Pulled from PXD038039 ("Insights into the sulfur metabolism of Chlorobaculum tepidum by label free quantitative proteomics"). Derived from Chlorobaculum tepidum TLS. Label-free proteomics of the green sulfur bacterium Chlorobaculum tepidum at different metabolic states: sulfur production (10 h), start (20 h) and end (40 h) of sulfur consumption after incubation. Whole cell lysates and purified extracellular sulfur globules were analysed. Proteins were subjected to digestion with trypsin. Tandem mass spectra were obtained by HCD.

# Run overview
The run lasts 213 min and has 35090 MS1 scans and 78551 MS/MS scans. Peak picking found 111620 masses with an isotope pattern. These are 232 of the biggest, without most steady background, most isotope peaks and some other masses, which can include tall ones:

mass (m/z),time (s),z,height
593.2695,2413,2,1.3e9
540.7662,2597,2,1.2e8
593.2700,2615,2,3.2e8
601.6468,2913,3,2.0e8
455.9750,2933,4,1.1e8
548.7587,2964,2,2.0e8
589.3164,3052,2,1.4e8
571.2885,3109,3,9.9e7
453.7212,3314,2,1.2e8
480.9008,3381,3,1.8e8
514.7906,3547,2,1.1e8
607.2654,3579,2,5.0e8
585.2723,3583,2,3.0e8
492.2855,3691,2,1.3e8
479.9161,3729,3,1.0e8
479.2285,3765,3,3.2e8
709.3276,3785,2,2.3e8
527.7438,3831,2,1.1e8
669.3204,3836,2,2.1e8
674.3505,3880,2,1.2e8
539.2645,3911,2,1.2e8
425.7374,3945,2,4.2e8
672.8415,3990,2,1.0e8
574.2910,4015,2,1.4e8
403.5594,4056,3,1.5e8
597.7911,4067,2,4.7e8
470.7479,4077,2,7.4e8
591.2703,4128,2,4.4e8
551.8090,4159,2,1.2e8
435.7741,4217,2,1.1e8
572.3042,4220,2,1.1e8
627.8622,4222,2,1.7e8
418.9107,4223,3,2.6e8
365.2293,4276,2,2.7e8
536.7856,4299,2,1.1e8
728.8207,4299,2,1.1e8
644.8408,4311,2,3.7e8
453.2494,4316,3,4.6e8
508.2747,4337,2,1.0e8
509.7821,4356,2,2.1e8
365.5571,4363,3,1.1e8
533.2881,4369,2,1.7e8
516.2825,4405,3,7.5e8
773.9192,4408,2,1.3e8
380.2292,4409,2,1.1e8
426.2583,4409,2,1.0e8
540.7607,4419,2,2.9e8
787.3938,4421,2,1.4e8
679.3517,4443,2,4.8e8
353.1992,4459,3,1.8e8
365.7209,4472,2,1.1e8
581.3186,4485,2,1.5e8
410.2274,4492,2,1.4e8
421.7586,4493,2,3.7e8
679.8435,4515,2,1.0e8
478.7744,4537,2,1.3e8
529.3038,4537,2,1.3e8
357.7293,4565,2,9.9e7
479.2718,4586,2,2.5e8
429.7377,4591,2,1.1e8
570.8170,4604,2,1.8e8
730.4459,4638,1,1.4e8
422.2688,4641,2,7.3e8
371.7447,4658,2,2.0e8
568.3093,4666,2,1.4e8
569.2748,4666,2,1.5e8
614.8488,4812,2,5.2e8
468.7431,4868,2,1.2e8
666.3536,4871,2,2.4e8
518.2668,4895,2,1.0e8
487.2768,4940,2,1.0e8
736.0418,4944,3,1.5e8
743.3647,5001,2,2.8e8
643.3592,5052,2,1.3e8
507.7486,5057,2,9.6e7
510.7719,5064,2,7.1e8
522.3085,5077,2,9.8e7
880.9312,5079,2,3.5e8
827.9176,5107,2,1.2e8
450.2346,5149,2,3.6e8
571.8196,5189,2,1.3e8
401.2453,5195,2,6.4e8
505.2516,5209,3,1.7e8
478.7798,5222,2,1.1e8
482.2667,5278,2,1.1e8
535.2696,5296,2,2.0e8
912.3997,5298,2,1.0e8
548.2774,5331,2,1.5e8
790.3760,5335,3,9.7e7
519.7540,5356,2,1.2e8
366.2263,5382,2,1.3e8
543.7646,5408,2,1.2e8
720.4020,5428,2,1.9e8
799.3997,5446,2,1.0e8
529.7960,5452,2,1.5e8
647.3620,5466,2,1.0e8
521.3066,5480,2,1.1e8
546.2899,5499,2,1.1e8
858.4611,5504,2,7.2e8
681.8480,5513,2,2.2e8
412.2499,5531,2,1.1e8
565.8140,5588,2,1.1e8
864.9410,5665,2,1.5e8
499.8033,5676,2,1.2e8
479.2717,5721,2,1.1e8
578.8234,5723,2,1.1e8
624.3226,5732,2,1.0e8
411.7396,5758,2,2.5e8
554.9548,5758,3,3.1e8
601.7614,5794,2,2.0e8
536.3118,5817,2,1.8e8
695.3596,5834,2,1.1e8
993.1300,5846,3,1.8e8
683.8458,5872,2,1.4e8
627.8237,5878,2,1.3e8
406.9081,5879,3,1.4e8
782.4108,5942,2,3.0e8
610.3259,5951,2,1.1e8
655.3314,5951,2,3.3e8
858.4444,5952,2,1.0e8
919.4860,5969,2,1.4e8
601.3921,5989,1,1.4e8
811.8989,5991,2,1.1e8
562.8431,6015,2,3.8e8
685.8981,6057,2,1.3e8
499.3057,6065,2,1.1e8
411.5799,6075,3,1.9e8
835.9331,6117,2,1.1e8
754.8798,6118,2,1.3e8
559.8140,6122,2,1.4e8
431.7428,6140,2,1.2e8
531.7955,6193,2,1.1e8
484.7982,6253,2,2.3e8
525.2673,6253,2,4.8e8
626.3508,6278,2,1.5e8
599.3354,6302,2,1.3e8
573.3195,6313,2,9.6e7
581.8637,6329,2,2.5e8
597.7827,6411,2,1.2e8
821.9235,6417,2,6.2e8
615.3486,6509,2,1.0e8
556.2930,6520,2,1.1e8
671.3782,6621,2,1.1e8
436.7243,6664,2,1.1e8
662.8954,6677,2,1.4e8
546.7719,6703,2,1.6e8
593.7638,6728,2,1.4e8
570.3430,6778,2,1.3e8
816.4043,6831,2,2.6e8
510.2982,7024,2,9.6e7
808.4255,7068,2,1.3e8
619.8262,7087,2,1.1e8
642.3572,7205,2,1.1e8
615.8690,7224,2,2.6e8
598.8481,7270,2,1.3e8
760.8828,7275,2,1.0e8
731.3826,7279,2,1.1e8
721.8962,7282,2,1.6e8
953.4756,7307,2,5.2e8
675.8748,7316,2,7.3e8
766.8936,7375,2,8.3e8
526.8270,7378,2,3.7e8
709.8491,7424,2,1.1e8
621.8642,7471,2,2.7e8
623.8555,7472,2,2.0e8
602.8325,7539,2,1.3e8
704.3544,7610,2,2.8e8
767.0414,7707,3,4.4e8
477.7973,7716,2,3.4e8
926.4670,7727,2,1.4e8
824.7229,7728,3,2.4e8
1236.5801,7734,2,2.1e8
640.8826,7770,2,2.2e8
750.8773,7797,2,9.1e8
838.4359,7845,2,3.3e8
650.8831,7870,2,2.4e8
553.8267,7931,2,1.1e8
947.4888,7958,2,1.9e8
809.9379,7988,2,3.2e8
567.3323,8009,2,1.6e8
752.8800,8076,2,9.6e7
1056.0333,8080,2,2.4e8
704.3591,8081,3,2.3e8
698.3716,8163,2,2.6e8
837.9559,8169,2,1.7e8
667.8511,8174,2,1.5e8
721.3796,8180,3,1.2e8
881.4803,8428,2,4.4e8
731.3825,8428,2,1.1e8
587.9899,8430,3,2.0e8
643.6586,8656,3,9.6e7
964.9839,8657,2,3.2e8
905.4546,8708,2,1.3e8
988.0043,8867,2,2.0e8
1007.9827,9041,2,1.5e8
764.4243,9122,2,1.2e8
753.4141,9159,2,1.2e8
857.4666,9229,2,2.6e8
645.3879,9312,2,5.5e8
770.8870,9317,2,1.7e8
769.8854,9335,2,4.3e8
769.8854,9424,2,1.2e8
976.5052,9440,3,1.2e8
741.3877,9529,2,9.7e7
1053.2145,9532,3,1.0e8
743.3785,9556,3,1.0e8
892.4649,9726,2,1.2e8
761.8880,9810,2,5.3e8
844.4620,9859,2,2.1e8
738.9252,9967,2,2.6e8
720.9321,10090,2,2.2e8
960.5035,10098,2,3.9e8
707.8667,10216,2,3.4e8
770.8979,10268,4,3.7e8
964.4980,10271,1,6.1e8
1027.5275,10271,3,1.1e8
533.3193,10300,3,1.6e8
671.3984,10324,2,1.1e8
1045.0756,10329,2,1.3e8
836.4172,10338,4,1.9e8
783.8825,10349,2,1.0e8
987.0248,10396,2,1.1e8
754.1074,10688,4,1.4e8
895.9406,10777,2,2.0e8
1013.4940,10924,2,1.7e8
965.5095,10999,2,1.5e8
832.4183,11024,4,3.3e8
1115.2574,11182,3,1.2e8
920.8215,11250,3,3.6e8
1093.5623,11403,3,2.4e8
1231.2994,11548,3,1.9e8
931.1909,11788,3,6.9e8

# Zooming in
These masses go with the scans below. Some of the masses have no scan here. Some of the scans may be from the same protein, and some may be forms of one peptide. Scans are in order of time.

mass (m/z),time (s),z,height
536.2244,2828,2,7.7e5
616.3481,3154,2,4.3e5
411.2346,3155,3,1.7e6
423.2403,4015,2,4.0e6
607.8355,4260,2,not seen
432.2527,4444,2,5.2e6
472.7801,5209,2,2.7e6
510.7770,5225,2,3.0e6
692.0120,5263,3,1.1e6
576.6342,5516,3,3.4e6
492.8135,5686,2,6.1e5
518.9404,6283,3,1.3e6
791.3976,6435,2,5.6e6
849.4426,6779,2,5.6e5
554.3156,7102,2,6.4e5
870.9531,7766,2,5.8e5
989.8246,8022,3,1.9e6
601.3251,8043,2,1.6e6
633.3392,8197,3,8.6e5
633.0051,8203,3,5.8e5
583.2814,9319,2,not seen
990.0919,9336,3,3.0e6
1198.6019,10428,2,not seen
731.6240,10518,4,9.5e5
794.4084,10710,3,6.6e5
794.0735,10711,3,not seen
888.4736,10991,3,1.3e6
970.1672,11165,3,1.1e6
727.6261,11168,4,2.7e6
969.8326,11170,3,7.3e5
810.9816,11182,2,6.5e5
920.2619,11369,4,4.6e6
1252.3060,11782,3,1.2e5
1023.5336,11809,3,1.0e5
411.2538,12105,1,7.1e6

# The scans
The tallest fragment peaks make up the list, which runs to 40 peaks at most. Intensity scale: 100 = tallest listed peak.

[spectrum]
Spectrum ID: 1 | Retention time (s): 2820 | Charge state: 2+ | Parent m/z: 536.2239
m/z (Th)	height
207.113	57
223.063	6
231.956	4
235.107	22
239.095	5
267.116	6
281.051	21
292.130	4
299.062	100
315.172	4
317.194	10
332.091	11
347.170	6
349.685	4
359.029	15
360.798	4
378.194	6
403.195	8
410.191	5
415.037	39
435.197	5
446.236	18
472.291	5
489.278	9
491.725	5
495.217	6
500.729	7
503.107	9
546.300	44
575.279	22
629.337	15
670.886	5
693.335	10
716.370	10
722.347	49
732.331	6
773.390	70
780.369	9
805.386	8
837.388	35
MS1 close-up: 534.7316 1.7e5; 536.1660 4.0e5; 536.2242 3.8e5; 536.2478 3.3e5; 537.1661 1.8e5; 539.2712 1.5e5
Potential peptides: {"DSM[Oxidation]FEEAAR": "99%"}
Peak labels:
ion	m/z
y3	317.194
b3-18	332.091
y7-64^2+	403.195
y7^2+	435.197
y4	446.236
y5	575.279
y6	722.347
y7-64	805.386

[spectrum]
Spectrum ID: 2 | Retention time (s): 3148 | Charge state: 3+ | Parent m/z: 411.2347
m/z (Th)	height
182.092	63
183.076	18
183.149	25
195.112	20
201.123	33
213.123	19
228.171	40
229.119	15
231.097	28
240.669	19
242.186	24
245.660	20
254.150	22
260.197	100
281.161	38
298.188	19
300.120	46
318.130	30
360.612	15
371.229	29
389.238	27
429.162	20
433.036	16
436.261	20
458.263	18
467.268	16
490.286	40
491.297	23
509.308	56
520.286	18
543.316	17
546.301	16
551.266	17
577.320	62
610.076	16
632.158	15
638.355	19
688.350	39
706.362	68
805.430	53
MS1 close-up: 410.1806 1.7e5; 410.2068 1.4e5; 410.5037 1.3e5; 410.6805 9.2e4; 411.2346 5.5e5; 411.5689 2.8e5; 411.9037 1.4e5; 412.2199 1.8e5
Potential peptides: {"QAVKVESTEIK": "99%"}
Peak labels:
ion	m/z
b2-18	182.092
b2-17	183.076
internal-VE-28	201.123
internal-VK	228.171
internal-VE	229.119
internal-TE	231.097
y2-18	242.186
y2	260.197
b3-18	281.161
internal-EST-18	300.120
internal-EST	318.130
y3-18	371.229
y3	389.238
y8-18^2+	458.263
y8^2+	467.268
y4	490.286
b5-17	509.308
y10-18^2+	543.316
y5	577.320
b6-17	638.355
y6-18	688.350
y6	706.362
y7	805.430

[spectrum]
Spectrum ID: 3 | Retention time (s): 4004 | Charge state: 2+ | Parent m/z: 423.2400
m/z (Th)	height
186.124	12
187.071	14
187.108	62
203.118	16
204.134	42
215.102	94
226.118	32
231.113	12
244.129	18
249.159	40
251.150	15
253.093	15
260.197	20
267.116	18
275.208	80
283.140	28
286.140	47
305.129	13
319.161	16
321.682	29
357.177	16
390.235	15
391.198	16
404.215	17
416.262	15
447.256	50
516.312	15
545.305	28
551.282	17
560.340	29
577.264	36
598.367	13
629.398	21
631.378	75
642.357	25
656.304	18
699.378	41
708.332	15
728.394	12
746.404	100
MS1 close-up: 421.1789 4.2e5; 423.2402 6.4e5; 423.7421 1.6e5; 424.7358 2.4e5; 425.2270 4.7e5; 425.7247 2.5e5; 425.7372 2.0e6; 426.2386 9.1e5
Potential peptides: {"VDALGDKK": "99%"}
Peak labels:
ion	m/z
internal-DA	187.071
a2	187.108
b2	215.102
internal-DK	244.129
y2	275.208
b3	286.140
internal-DALG	357.177
y3	390.235
y4	447.256
y5	560.340
y6	631.378
y7-18	728.394
y7	746.404

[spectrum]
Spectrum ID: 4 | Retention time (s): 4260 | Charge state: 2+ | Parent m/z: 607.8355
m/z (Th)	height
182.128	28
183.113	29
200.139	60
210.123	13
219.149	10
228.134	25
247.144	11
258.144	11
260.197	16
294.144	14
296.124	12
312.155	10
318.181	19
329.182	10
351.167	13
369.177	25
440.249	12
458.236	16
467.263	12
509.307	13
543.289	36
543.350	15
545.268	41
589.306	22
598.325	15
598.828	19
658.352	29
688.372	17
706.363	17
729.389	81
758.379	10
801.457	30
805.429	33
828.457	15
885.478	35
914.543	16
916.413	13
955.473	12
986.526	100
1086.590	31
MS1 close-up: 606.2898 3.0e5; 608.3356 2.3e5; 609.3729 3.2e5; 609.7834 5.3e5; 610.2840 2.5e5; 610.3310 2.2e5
Potential peptides: {"QVTGVAISPADR isolated at M+1": "90%"}
Peak labels:
ion	m/z
a2	200.139
b2-18	210.123
b2	228.134
internal-VTG	258.144
b3-17	312.155
b3	329.182
b4-17	369.177
y4	458.236
b5-18	467.263
y5	545.268
precursor-18^2+	598.325
precursor-18^2+ 13C	598.828
y6	658.352
y7	729.389
y8	828.457
y9	885.478
y10	986.526
Another precursor seems to contribute: KGDLLVVNNSR (2+), giving y5 589.306, y6 688.372, y7 801.457, y8 914.543, y10 1086.590

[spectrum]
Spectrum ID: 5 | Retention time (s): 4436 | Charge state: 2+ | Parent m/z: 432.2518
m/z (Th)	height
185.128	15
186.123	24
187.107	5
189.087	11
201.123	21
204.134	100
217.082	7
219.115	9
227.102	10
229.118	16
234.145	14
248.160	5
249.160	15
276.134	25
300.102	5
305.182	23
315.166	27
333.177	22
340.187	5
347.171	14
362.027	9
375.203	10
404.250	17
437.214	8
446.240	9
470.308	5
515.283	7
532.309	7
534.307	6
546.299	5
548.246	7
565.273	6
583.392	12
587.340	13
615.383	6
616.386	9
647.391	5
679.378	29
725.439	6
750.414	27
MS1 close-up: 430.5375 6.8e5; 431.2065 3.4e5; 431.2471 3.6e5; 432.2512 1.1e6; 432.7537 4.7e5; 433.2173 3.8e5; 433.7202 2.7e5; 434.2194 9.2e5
Potential peptides: {"IAFQVASK": "99%"}
Peak labels:
ion	m/z
b2	185.128
y2	234.145
y3	305.182
internal-AFQ	347.171
internal-FQV	375.203
y4	404.250
internal-AFQV	446.240
y5-17	515.283
y5	532.309
y6	679.378
y7	750.414

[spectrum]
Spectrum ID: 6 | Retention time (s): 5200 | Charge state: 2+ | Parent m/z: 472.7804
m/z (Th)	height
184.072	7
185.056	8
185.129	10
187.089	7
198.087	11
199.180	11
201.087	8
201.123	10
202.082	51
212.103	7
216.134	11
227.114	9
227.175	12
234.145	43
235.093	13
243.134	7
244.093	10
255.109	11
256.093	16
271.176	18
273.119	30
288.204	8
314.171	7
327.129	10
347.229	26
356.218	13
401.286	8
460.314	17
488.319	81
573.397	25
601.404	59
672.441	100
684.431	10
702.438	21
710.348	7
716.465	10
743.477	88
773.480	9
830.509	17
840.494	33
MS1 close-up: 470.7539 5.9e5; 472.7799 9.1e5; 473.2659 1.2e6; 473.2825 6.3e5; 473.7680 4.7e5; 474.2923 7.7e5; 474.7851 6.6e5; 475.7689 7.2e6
Potential peptides: {"NSAAISIIR": "99%"}
Peak labels:
ion	m/z
b2-18	184.072
b2-17	185.056
internal-AI	185.129
internal-II-28	199.180
internal-IS	201.123
b2	202.082
internal-II	227.175
b3-18	255.109
b3-17	256.093
y2-17	271.176
b3	273.119
y2	288.204
b4-17	327.129
y3	401.286
y4	488.319
y5	601.404
y6	672.441
y7	743.477
y8	830.509
Another precursor seems to contribute: DGAELLISK (2+), giving y2 234.145, b3 244.093, y3 347.229, y4 460.314, y5 573.397, y6 702.438, y7 773.480

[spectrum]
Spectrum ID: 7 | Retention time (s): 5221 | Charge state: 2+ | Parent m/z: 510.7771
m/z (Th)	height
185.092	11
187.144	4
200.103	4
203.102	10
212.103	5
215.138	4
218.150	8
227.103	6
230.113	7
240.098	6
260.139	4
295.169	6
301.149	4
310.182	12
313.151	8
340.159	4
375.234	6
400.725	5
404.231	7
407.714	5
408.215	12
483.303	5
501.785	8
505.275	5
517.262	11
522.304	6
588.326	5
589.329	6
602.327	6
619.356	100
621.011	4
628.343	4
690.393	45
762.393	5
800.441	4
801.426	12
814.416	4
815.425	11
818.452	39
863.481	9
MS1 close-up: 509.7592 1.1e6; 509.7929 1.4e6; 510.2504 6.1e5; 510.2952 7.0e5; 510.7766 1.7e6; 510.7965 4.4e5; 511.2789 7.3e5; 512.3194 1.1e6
Potential peptides: {"TTQAPFSLR": "99%"}
Peak labels:
ion	m/z
b2-18	185.092
internal-QA	200.103
b2	203.102
internal-TQ-18	212.103
internal-TQ	230.113
internal-TQA	301.149
y5^2+	310.182
b3-18	313.151
y3	375.234
y7-18^2+	400.725
y4-17	505.275
y4	522.304
y5-17	602.327
y5	619.356
y6	690.393
y7-18	800.441
y7-17	801.426
y7	818.452

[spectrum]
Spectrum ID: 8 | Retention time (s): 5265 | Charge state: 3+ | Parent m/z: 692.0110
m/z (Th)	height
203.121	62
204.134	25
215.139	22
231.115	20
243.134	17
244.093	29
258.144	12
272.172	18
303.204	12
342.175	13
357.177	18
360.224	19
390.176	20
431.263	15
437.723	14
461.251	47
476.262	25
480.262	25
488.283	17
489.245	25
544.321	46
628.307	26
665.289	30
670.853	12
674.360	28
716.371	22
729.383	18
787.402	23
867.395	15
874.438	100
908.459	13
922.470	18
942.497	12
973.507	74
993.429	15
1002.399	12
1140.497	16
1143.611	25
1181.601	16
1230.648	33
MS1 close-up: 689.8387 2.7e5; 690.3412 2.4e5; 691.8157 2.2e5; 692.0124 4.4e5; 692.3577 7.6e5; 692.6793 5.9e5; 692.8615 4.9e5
Potential peptides: {"VMDQLEQSGIVSAGDGSKPR": "90%"}
Peak labels:
ion	m/z
a2	203.121
internal-LE-28	215.139
b2	231.115
internal-LE	243.134
internal-DQ	244.093
internal-SGI	258.144
y2	272.172
internal-DQL	357.177
y9^2+	437.723
y5	544.321
y14-18^2+	670.853
y7	716.371
y8	787.402
y9	874.438
y18^2+	922.470
y10	973.507
y12	1143.611
y13	1230.648

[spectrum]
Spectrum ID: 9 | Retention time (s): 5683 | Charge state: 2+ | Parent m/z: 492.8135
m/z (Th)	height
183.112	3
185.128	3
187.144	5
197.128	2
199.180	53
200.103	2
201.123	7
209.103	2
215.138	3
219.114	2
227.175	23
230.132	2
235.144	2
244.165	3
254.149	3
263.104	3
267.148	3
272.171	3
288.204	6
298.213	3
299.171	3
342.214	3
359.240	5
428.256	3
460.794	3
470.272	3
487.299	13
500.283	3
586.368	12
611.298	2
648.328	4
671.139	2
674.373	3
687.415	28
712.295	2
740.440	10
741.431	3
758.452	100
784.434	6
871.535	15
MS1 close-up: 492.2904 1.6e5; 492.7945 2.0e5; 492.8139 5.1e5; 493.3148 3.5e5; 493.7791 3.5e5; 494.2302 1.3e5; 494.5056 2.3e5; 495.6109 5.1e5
Potential peptides: {"LLATVQAIR": "99%"}
Peak labels:
ion	m/z
internal-TV-18	183.112
internal-LA	185.128
a2	199.180
internal-QA	200.103
internal-TV	201.123
b2	227.175
y2	288.204
b3	298.213
internal-VQA	299.171
y3-17	342.214
y3	359.240
y4-17	470.272
y4	487.299
y5	586.368
y6	687.415
y7-18	740.440
y7-17	741.431
y7	758.452
y8	871.535

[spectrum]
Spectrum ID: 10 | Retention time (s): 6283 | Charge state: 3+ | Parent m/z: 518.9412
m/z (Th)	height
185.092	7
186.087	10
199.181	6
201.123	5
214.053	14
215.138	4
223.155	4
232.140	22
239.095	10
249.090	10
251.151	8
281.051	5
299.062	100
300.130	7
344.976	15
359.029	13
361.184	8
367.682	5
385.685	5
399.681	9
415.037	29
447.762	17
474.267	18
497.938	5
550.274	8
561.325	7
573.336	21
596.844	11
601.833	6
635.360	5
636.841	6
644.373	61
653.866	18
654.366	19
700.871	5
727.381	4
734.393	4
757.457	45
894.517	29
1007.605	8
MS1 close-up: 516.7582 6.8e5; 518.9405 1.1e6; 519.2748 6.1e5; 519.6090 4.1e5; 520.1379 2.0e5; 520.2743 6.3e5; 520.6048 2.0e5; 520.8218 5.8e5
Potential peptides: {"TM[Oxidation]NANLHLAVLEGR": "99%"}
Peak labels:
ion	m/z
b2-64	185.092
internal-NA	186.087
internal-LH-28	223.155
y2	232.140
b2	249.090
internal-LH	251.151
internal-NAN	300.130
y3	361.184
b7^2+	399.681
y8^2+	447.762
y4	474.267
y10^2+	561.325
y5	573.336
y11^2+	596.844
y6	644.373
y12^2+	653.866
y12^2+ 13C	654.366
y13^2+	727.381
y7	757.457
y8	894.517
y9	1007.605

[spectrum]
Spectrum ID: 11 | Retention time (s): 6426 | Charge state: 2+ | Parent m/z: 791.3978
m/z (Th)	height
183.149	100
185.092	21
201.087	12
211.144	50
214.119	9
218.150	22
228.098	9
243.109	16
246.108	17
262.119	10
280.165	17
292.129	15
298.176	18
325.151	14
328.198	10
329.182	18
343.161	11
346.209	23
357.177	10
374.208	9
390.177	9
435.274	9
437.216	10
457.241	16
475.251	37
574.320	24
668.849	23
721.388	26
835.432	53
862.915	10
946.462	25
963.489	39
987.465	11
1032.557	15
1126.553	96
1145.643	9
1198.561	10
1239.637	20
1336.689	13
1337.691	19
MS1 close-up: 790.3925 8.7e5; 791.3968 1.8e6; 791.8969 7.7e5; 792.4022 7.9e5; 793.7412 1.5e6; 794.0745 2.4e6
Potential peptides: {"SASPIYQNFVEQAK": "99%"}
Peak labels:
ion	m/z
internal-PI-28	183.149
internal-SP	185.092
internal-PI	211.144
y2	218.150
b3-18	228.098
internal-QN	243.109
b3	246.108
internal-NF	262.119
internal-SPI-18	280.165
internal-YQ	292.129
internal-SPI	298.176
b4-18	325.151
y3-18	328.198
y3-17	329.182
b4	343.161
y3	346.209
internal-VEQ	357.177
internal-PIY	374.208
internal-QNF	390.177
y4-18	457.241
y4	475.251
y5	574.320
y11^2+	668.849
y6	721.388
y7	835.432
y8-17	946.462
y8	963.489
y9	1126.553
y10	1239.637
y11	1336.689
y11 13C	1337.691

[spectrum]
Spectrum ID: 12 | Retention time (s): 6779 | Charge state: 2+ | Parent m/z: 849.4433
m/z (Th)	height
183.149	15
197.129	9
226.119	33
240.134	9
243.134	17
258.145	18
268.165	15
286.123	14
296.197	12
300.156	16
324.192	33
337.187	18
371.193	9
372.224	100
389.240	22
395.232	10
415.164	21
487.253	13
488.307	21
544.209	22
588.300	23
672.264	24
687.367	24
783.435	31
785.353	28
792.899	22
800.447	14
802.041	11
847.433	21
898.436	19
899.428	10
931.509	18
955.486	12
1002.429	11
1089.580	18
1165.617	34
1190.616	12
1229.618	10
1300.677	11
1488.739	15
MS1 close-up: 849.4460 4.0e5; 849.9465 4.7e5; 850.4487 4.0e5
Potential peptides: {"IPGMEEQIIVTDPQK": "99%"}
Peak labels:
ion	m/z
a2	183.149
internal-PQ	226.119
y2-17	258.145
b3	268.165
internal-PGM	286.123
internal-EQI	371.193
y3	372.224
internal-PGME	415.164
y4	487.253
internal-PGMEE	544.209
y5	588.300
internal-PGMEEQ	672.264
y6	687.367
b7	785.353
y14^2+	792.899
y7	800.447
b8	898.436

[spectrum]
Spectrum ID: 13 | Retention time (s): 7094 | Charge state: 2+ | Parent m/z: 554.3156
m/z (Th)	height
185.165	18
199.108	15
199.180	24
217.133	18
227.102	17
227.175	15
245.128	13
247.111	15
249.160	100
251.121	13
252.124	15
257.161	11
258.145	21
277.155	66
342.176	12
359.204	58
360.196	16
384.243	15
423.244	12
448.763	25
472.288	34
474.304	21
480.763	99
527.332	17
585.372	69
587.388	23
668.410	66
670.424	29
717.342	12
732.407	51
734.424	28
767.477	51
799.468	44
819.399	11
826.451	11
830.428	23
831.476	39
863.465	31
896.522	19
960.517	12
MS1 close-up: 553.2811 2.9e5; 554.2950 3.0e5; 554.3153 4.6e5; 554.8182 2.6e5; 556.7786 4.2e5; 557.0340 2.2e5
Potential peptides: {"YLVM[Oxidation]IIPSR": "99%"}
Peak labels:
ion	m/z
a2	249.160
b2	277.155
y3-17	342.176
y3	359.204
internal-LVM[Oxidation]	360.196
y4	472.288
y5	585.372
y6-64	668.410
y6	732.407
y7-64	767.477
y7	831.476
Another precursor seems to contribute: FPEM[Oxidation]ISVLR (2+), giving b2 245.128, y4 474.304, y5 587.388, y6 734.424, y7 863.465, y8 960.517

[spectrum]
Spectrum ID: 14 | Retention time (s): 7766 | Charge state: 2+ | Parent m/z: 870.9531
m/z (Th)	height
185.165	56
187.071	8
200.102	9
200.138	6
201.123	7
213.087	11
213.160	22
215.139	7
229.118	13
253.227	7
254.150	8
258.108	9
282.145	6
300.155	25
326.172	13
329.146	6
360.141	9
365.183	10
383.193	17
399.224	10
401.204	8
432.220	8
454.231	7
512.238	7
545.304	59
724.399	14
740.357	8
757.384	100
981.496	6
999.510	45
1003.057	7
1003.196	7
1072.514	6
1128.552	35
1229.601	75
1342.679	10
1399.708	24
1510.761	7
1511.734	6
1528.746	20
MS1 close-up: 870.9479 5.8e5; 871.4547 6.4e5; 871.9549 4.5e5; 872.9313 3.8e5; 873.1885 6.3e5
Potential peptides: {"LVEGLTEEIPDLQER": "99%"}
Peak labels:
ion	m/z
a2	185.165
internal-EG	187.071
internal-VE-28	201.123
internal-PD	213.087
b2	213.160
internal-LT	215.139
internal-VE	229.118
internal-QE	258.108
internal-EGL-18	282.145
internal-EGL	300.155
internal-IPD	326.172
internal-TEE	360.141
b4	399.224
internal-EGLT	401.204
y3	432.220
internal-PDLQ	454.231
y4	545.304
y6-17	740.357
y6	757.384
y8-18	981.496
y8	999.510
y9	1128.552
y10	1229.601
y11	1342.679
y12	1399.708
y13-17	1511.734
y13	1528.746

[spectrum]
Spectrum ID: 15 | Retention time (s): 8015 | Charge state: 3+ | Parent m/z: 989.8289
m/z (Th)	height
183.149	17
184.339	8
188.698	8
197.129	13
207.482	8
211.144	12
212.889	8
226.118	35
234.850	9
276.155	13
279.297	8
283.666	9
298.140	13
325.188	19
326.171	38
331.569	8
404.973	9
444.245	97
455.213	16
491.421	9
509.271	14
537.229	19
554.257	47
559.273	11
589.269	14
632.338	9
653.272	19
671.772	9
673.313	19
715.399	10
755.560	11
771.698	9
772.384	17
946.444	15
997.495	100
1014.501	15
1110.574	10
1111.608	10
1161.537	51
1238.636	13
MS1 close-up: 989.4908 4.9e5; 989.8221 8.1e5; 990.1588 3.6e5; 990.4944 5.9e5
Potential peptides: unassigned
A peptide near this m/z would explain some peaks: TGGPPVPHAEAM[Oxidation]PLDELGALPQVNDPAEK (3+), giving y2 276.155, y4 444.245, b6 509.271, y5 559.273, y6 673.313, y7 772.384, y9 997.495, b11 1014.501, y10 1110.574, b12 1161.537, y12 1238.636

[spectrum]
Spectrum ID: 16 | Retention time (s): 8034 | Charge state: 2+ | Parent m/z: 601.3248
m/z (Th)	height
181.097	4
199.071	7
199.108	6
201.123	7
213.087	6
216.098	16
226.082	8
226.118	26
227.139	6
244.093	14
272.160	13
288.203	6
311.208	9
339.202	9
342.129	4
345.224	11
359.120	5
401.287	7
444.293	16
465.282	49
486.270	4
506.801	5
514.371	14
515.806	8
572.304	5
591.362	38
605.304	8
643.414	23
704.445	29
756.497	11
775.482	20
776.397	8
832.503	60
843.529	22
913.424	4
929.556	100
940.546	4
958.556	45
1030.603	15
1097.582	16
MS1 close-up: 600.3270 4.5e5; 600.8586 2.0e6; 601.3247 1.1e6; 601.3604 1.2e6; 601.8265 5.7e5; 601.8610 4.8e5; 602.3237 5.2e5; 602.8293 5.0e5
Potential peptides: {"NEDSLELLLR": "99%"}
Peak labels:
ion	m/z
a2	216.098
b2-18	226.082
b2	244.093
y2	288.203
b3	359.120
y3	401.287
y4	514.371
y5	643.414
y6	756.497
y7	843.529
y8-18	940.546
y8	958.556

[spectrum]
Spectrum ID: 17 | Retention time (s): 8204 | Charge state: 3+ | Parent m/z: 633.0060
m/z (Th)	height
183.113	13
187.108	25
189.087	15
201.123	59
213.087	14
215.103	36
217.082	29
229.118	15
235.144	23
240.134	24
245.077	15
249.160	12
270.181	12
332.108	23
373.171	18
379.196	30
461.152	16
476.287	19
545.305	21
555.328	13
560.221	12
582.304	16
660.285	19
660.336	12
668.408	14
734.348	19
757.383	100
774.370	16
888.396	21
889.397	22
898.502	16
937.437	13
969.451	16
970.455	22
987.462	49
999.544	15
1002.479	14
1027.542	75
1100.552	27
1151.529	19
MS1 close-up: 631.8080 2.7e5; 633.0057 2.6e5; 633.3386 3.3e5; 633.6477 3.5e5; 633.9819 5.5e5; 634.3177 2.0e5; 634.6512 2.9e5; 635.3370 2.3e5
Against scan 14, this peptide measures about 156.10 Da heavier. Recurring here: scan 14's y4 and y6. Shifted by that mass: scan 14's b4 to 555.328 (b5 here).
Potential peptides: {"RLVEGLTEEIPDLQER": "90%"}
Peak labels:
ion	m/z
y6^2+	379.196
y4	545.305
b5	555.328
y5	660.336
b6	668.408
y6	757.383
b8	898.502
a9	999.544
b9	1027.542

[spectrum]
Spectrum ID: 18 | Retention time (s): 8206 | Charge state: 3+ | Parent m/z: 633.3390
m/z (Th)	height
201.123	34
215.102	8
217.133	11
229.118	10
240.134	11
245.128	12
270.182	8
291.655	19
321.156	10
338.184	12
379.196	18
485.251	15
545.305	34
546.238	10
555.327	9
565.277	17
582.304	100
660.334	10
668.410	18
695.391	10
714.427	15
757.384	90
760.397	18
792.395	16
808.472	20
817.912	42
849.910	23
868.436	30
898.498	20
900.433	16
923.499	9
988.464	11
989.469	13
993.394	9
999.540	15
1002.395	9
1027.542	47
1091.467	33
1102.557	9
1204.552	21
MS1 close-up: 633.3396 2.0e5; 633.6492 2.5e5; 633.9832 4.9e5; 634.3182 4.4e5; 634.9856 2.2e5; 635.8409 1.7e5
Potential peptides: {"RLVEGLTEEIPDLQER isolated at M+1": "90%"}
Peak labels:
ion	m/z
y6^2+	379.196
y4	545.305
b5	555.327
y5	660.334
b6	668.410
y6	757.384
b8	898.498
b9	1027.542

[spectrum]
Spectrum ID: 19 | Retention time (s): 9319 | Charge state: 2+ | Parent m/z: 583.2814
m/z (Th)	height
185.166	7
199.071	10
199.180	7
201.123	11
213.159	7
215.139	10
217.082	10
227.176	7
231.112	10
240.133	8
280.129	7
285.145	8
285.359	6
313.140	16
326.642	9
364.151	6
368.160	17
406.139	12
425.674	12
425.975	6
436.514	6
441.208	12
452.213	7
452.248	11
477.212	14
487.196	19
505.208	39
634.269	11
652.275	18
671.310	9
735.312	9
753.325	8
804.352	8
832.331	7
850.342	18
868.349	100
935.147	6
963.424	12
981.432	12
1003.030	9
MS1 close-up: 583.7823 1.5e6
Potential peptides: not identified

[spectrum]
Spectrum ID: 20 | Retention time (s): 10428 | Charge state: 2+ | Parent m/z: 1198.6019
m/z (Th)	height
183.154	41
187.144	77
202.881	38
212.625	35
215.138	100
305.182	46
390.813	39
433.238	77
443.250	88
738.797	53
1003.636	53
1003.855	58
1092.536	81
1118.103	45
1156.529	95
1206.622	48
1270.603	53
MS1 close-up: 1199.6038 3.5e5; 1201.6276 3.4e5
Potential peptides: {"TILDVSGAEQLLGSGDM[Oxidation]LFQSAK": "60%"}
Peak labels:
ion	m/z
a2	187.144
b2	215.138
y3	305.182
y4	433.238
b4	443.250
y11-64	1092.536
y11	1156.529

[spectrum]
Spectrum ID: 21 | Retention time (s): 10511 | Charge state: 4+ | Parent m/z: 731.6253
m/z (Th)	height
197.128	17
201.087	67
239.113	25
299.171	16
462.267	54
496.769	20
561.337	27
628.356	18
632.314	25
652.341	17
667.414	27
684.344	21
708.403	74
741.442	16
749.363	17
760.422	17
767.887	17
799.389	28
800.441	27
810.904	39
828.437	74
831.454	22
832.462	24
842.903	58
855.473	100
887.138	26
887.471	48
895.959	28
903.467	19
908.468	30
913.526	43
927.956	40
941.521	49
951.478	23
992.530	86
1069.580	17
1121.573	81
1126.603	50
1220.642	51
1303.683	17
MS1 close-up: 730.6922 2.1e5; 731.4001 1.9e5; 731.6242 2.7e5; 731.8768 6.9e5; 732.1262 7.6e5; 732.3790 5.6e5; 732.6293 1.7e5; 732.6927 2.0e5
Potential peptides: {"AEFQRPVIQGLSTEM[Oxidation]VEHFFVSLSR": "99%"}
Peak labels:
ion	m/z
internal-PV	197.128
b2	201.087
internal-IQG	299.171
y4	462.267
y8^2+	496.769
y5	561.337
b5	632.314
y11-64^2+	652.341
y11^2+	684.344
y6	708.403
y13^2+	799.389
a7	800.441
y14-64^2+	810.904
b7	828.437
y14^2+	842.903
y7	855.473
y16-64^2+	895.959
y23^3+	908.468
a8	913.526
y16^2+	927.956
b8	941.521
y24^3+	951.478
y8	992.530
b9	1069.580
y9	1121.573
b10	1126.603
y10	1220.642
y11-64	1303.683

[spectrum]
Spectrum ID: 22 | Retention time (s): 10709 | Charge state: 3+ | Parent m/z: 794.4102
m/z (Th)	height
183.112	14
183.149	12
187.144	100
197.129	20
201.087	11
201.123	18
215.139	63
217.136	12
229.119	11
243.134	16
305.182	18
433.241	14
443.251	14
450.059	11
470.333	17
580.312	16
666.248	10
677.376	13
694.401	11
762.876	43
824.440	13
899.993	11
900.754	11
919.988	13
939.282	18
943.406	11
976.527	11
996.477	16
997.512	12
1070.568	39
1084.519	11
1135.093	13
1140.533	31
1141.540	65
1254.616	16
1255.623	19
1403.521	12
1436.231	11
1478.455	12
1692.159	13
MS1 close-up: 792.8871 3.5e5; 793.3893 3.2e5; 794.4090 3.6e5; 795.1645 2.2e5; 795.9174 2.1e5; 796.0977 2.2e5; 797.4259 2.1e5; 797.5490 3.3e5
Potential peptides: {"TILDVSGAEQLLGSGDMLFQSAK isolated at M+1": "90%"}
Peak labels:
ion	m/z
a2	187.144
b2-18	197.129
internal-AE	201.087
y2-17	201.123
b2	215.139
internal-LD	229.119
y3	305.182
y4	433.241
b4	443.251
y5	580.312
y7	824.440
y9	996.477
y11	1140.533
y11 13C	1141.540

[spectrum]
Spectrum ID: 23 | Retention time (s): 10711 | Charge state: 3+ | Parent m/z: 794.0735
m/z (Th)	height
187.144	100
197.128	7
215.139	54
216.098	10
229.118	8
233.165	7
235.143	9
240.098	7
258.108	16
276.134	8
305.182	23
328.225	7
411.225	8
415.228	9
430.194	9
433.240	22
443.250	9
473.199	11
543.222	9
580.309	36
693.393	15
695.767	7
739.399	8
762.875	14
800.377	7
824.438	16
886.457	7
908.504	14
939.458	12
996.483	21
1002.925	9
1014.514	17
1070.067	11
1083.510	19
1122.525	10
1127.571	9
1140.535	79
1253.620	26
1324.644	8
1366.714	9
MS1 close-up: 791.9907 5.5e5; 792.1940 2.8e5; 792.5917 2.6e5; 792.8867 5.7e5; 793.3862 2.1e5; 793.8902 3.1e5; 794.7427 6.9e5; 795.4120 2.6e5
Potential peptides: {"TILDVSGAEQLLGSGDMLFQSAK": "99%"}
Peak labels:
ion	m/z
a2	187.144
b2-18	197.128
b2	215.139
internal-QS	216.098
internal-LD	229.118
internal-EQ-18	240.098
internal-EQ	258.108
internal-FQ	276.134
y3	305.182
b3	328.225
y4-18	415.228
y4	433.240
b4	443.250
y5	580.309
y6	693.393
b8-18	739.399
y7	824.438
b9	886.457
y8	939.458
y9	996.483
b10	1014.514
y10	1083.510
y11-18	1122.525
y11	1140.535
y12	1253.620
y13	1366.714

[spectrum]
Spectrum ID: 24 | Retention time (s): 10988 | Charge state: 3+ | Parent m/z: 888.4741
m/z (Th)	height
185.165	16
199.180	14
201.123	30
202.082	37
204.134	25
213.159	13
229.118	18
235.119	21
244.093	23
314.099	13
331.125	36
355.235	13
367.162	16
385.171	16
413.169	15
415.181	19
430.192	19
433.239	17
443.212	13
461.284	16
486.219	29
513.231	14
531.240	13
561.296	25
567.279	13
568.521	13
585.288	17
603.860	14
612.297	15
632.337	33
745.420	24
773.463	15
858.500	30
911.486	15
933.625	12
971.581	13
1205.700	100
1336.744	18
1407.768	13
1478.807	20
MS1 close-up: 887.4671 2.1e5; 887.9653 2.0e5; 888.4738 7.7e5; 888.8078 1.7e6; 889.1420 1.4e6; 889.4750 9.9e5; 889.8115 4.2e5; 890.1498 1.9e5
Potential peptides: {"SISNEVIVDDLAAMPHLLIAGATGAGK": "99%"}
Peak labels:
ion	m/z
internal-VI-28	185.165
b2	201.123
internal-SN	202.082
y2	204.134
internal-VI	213.159
internal-EV	229.118
internal-PH	235.119
internal-NE	244.093
internal-SNE	331.125
internal-LIAG	355.235
b4-17	385.171
internal-DDLA	415.181
internal-SNEV	430.192
y5	433.239
internal-IVDD	443.212
internal-PHLL	461.284
b5-18	513.231
b5	531.240
y7	561.296
b6-18	612.297
y8	632.337
y9	745.420
y10	858.500
y19^2+	911.486
y11	971.581
y13	1205.700
y14	1336.744
y15	1407.768
y16	1478.807

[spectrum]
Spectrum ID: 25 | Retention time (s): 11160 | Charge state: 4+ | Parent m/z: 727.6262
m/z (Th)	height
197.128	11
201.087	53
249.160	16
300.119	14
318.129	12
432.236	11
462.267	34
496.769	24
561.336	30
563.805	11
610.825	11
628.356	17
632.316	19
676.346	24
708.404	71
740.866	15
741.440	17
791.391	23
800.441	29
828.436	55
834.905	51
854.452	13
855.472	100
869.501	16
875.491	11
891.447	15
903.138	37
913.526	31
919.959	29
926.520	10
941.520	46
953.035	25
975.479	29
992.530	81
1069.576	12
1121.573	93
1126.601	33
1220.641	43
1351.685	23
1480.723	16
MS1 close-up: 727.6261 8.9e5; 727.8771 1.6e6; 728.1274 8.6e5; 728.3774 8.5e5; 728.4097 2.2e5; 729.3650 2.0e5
Compared with scan 21, the neutral mass is about 16.00 Da lighter. The peaks in common include scan 21's y4, y5, y6, y7, y8, y8^2+, y9 and y10. Shifted by that mass, divided by the ion's charge: that scan's y11^2+ to 676.346, y13^2+ to 791.391, y14^2+ to 834.905, y16^2+ to 919.959, y23^3+ to 903.138.
Potential peptides: {"AEFQRPVIQGLSTEMVEHFFVSLSR": "99%"}
Peak labels:
ion	m/z
internal-PV	197.128
b2	201.087
internal-STE-18	300.119
internal-STE	318.129
internal-FQR	432.236
y4	462.267
y8^2+	496.769
y5	561.336
b10^2+	563.805
y10^2+	610.825
b5	632.316
y11^2+	676.346
y6	708.404
y12^2+	740.866
y13^2+	791.391
a7	800.441
b7	828.436
y14^2+	834.905
y7	855.472
y15^2+	891.447
y23^3+	903.138
a8	913.526
y16^2+	919.959
b8	941.520
y17-17^2+	975.479
y8	992.530
b9	1069.576
y9	1121.573
b10	1126.601
y10	1220.641
y11	1351.685
y12	1480.723

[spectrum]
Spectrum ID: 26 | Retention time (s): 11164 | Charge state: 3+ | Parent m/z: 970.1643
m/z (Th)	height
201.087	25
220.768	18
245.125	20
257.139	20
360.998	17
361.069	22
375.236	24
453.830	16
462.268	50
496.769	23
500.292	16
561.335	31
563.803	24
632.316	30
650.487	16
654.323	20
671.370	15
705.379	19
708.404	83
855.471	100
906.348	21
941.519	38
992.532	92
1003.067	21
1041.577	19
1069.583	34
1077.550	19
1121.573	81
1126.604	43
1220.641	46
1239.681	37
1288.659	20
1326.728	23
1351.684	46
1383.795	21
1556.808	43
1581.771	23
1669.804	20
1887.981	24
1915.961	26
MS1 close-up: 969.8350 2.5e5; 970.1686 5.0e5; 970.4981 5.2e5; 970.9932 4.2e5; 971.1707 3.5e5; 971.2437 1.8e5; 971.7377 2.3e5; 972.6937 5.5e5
Potential peptides: {"AEFQRPVIQGLSTEMVEHFFVSLSR isolated at M+1": "99%"}
Peak labels:
ion	m/z
b2	201.087
y2-17	245.125
y3	375.236
y4	462.268
y8^2+	496.769
y5	561.335
b10^2+	563.803
b5	632.316
b13-18^2+	705.379
y6	708.404
y7	855.471
b8	941.519
y8	992.532
b9	1069.583
y9	1121.573
b10	1126.604
y10	1220.641
b11	1239.681
b12	1326.728
y11	1351.684
b14	1556.808
y13	1581.771
b17	1915.961

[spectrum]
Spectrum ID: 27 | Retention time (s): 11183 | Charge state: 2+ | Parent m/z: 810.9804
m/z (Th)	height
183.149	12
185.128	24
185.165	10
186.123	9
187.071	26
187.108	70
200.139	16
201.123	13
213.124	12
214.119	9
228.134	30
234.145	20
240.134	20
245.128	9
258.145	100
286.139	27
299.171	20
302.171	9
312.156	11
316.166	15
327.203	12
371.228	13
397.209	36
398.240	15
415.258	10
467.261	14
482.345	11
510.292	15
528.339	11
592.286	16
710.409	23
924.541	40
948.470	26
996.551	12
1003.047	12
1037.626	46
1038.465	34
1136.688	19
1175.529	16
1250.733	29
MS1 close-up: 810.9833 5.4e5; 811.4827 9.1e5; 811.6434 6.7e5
Potential peptides: {"SVAINVLLTSLLYSK": "99%"}
Peak labels:
ion	m/z
internal-AI	185.128
internal-NV-28	186.123
b2	187.108
internal-IN-28	200.139
internal-SL	201.123
internal-NV	214.119
internal-IN	228.134
y2	234.145
b3-18	240.134
b3	258.145
internal-AIN	299.171
internal-LTS	302.171
internal-INV	327.203
b4	371.228
y3	397.209
internal-VAIN	398.240
internal-LLTS	415.258
b5-18	467.261
y4	510.292
y6	710.409
y8	924.541
y9	1037.626
y10	1136.688
y11	1250.733

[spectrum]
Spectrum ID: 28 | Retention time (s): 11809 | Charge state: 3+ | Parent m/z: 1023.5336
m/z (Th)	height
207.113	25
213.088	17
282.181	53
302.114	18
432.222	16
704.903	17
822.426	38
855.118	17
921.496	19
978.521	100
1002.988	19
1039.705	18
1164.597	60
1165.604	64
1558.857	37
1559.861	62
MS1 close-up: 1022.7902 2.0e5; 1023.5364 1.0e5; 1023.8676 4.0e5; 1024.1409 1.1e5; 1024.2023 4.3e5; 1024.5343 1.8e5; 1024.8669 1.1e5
Potential peptides: {"SFWDWSIFLGSAIPALLWGVAMANFIR": "60%"}
Peak labels:
ion	m/z
a2	207.113
internal-AIP	282.181
internal-WD	302.114
y7	822.426
y8	921.496
y9	978.521
y10	1164.597
y10 13C	1165.604
y14	1558.857
y14 13C	1559.861

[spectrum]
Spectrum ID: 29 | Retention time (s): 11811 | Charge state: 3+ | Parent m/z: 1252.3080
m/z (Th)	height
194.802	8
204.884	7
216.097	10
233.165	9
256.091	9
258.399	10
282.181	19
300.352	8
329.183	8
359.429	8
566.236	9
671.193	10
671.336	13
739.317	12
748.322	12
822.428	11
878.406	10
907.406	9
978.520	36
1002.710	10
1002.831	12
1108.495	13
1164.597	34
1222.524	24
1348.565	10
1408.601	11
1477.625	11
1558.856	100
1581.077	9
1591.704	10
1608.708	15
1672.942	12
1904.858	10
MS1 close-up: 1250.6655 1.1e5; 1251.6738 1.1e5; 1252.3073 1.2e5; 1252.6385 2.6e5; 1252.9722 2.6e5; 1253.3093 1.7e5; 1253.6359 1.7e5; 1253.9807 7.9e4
Potential peptides: {"DSAAWRSFWDWSIFLGSAIPALLWGVAMANFIR": "90%"}
Peak labels:
ion	m/z
internal-GSA	216.097
b3-18	256.091
internal-AIP	282.181
internal-LGSA	329.183
b12-18^2+	739.317
b12^2+	748.322
y7	822.428
b14^2+	878.406
y9	978.520
y10	1164.597
b10	1222.524
b11	1408.601
b12-18	1477.625
y14	1558.856
b13-17	1591.704
b13	1608.708

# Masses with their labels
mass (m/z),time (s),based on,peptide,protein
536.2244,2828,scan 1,DSM[Oxidation]FEEAAR,ftsK
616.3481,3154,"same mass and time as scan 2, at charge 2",QAVKVESTEIK,hisB
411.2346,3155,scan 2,QAVKVESTEIK,hisB
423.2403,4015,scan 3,VDALGDKK,hisB
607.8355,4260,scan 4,QVTGVAISPADR isolated at M+1,"Fibronectin-binding protein, putative (Q8KEE4)"
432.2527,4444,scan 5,IAFQVASK,ftsK
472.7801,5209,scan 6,NSAAISIIR,site-specific DNA-methyltransferase (adenine-specific) (Q8KD94)
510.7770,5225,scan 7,TTQAPFSLR,site-specific DNA-methyltransferase (adenine-specific) (Q8KD94)
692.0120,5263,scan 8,VMDQLEQSGIVSAGDGSKPR,ftsK
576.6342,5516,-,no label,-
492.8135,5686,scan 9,LLATVQAIR,ftsK
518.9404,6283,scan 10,TM[Oxidation]NANLHLAVLEGR,hisB
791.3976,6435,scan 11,SASPIYQNFVEQAK,site-specific DNA-methyltransferase (adenine-specific) (Q8KD94)
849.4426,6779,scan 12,IPGMEEQIIVTDPQK,ftsK
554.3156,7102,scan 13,YLVM[Oxidation]IIPSR,site-specific DNA-methyltransferase (adenine-specific) (Q8KD94)
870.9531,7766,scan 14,LVEGLTEEIPDLQER,site-specific DNA-methyltransferase (adenine-specific) (Q8KD94)
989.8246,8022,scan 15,no label,-
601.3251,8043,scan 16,NEDSLELLLR,ftsK
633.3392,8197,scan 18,RLVEGLTEEIPDLQER isolated at M+1,site-specific DNA-methyltransferase (adenine-specific) (Q8KD94)
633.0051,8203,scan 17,RLVEGLTEEIPDLQER,site-specific DNA-methyltransferase (adenine-specific) (Q8KD94)
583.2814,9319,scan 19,no label,-
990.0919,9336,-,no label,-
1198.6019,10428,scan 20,TILDVSGAEQLLGSGDM[Oxidation]LFQSAK (uncertain),"ftsK, if the peptide is right"
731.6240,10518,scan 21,AEFQRPVIQGLSTEM[Oxidation]VEHFFVSLSR,hisB
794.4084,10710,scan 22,TILDVSGAEQLLGSGDMLFQSAK isolated at M+1,ftsK
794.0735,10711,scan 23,TILDVSGAEQLLGSGDMLFQSAK,ftsK
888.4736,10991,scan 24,SISNEVIVDDLAAMPHLLIAGATGAGK,ftsK
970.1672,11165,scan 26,AEFQRPVIQGLSTEMVEHFFVSLSR isolated at M+1,hisB
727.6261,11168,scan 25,AEFQRPVIQGLSTEMVEHFFVSLSR,hisB
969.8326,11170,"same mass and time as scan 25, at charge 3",AEFQRPVIQGLSTEMVEHFFVSLSR,hisB
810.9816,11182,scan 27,SVAINVLLTSLLYSK,ftsK
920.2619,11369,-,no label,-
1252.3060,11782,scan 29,DSAAWRSFWDWSIFLGSAIPALLWGVAMANFIR,cydB
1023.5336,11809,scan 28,SFWDWSIFLGSAIPALLWGVAMANFIR (uncertain),"cydB, if the peptide is right"
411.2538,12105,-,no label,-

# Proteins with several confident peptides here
- Scans 1, 5, 8, 9, 12, 16, 22, 23, 24 and 27: 9 peptides of DNA translocase FtsK (ftsK, Q8KBK0). These scans cover residues 173-181, 451-492, 523-537, 639-646, 651-673, 732-740, 767-786 and 792-801 of its 804 residues. Scan 20 may belong here too.
- Scans 2, 3, 10, 21, 25 and 26: 4 peptides of Imidazoleglycerol-phosphate dehydratase (hisB, Q8KEF4). These scans cover residues 81-88, 121-159 and 178-188 of its 194 residues.
- Scans 6, 7, 11, 13, 14, 17 and 18: 6 peptides of site-specific DNA-methyltransferase (adenine-specific) (CT1160, Q8KD94). These scans cover residues 2-10, 80-95, 220-233, 239-247 and 329-337 of its 524 residues.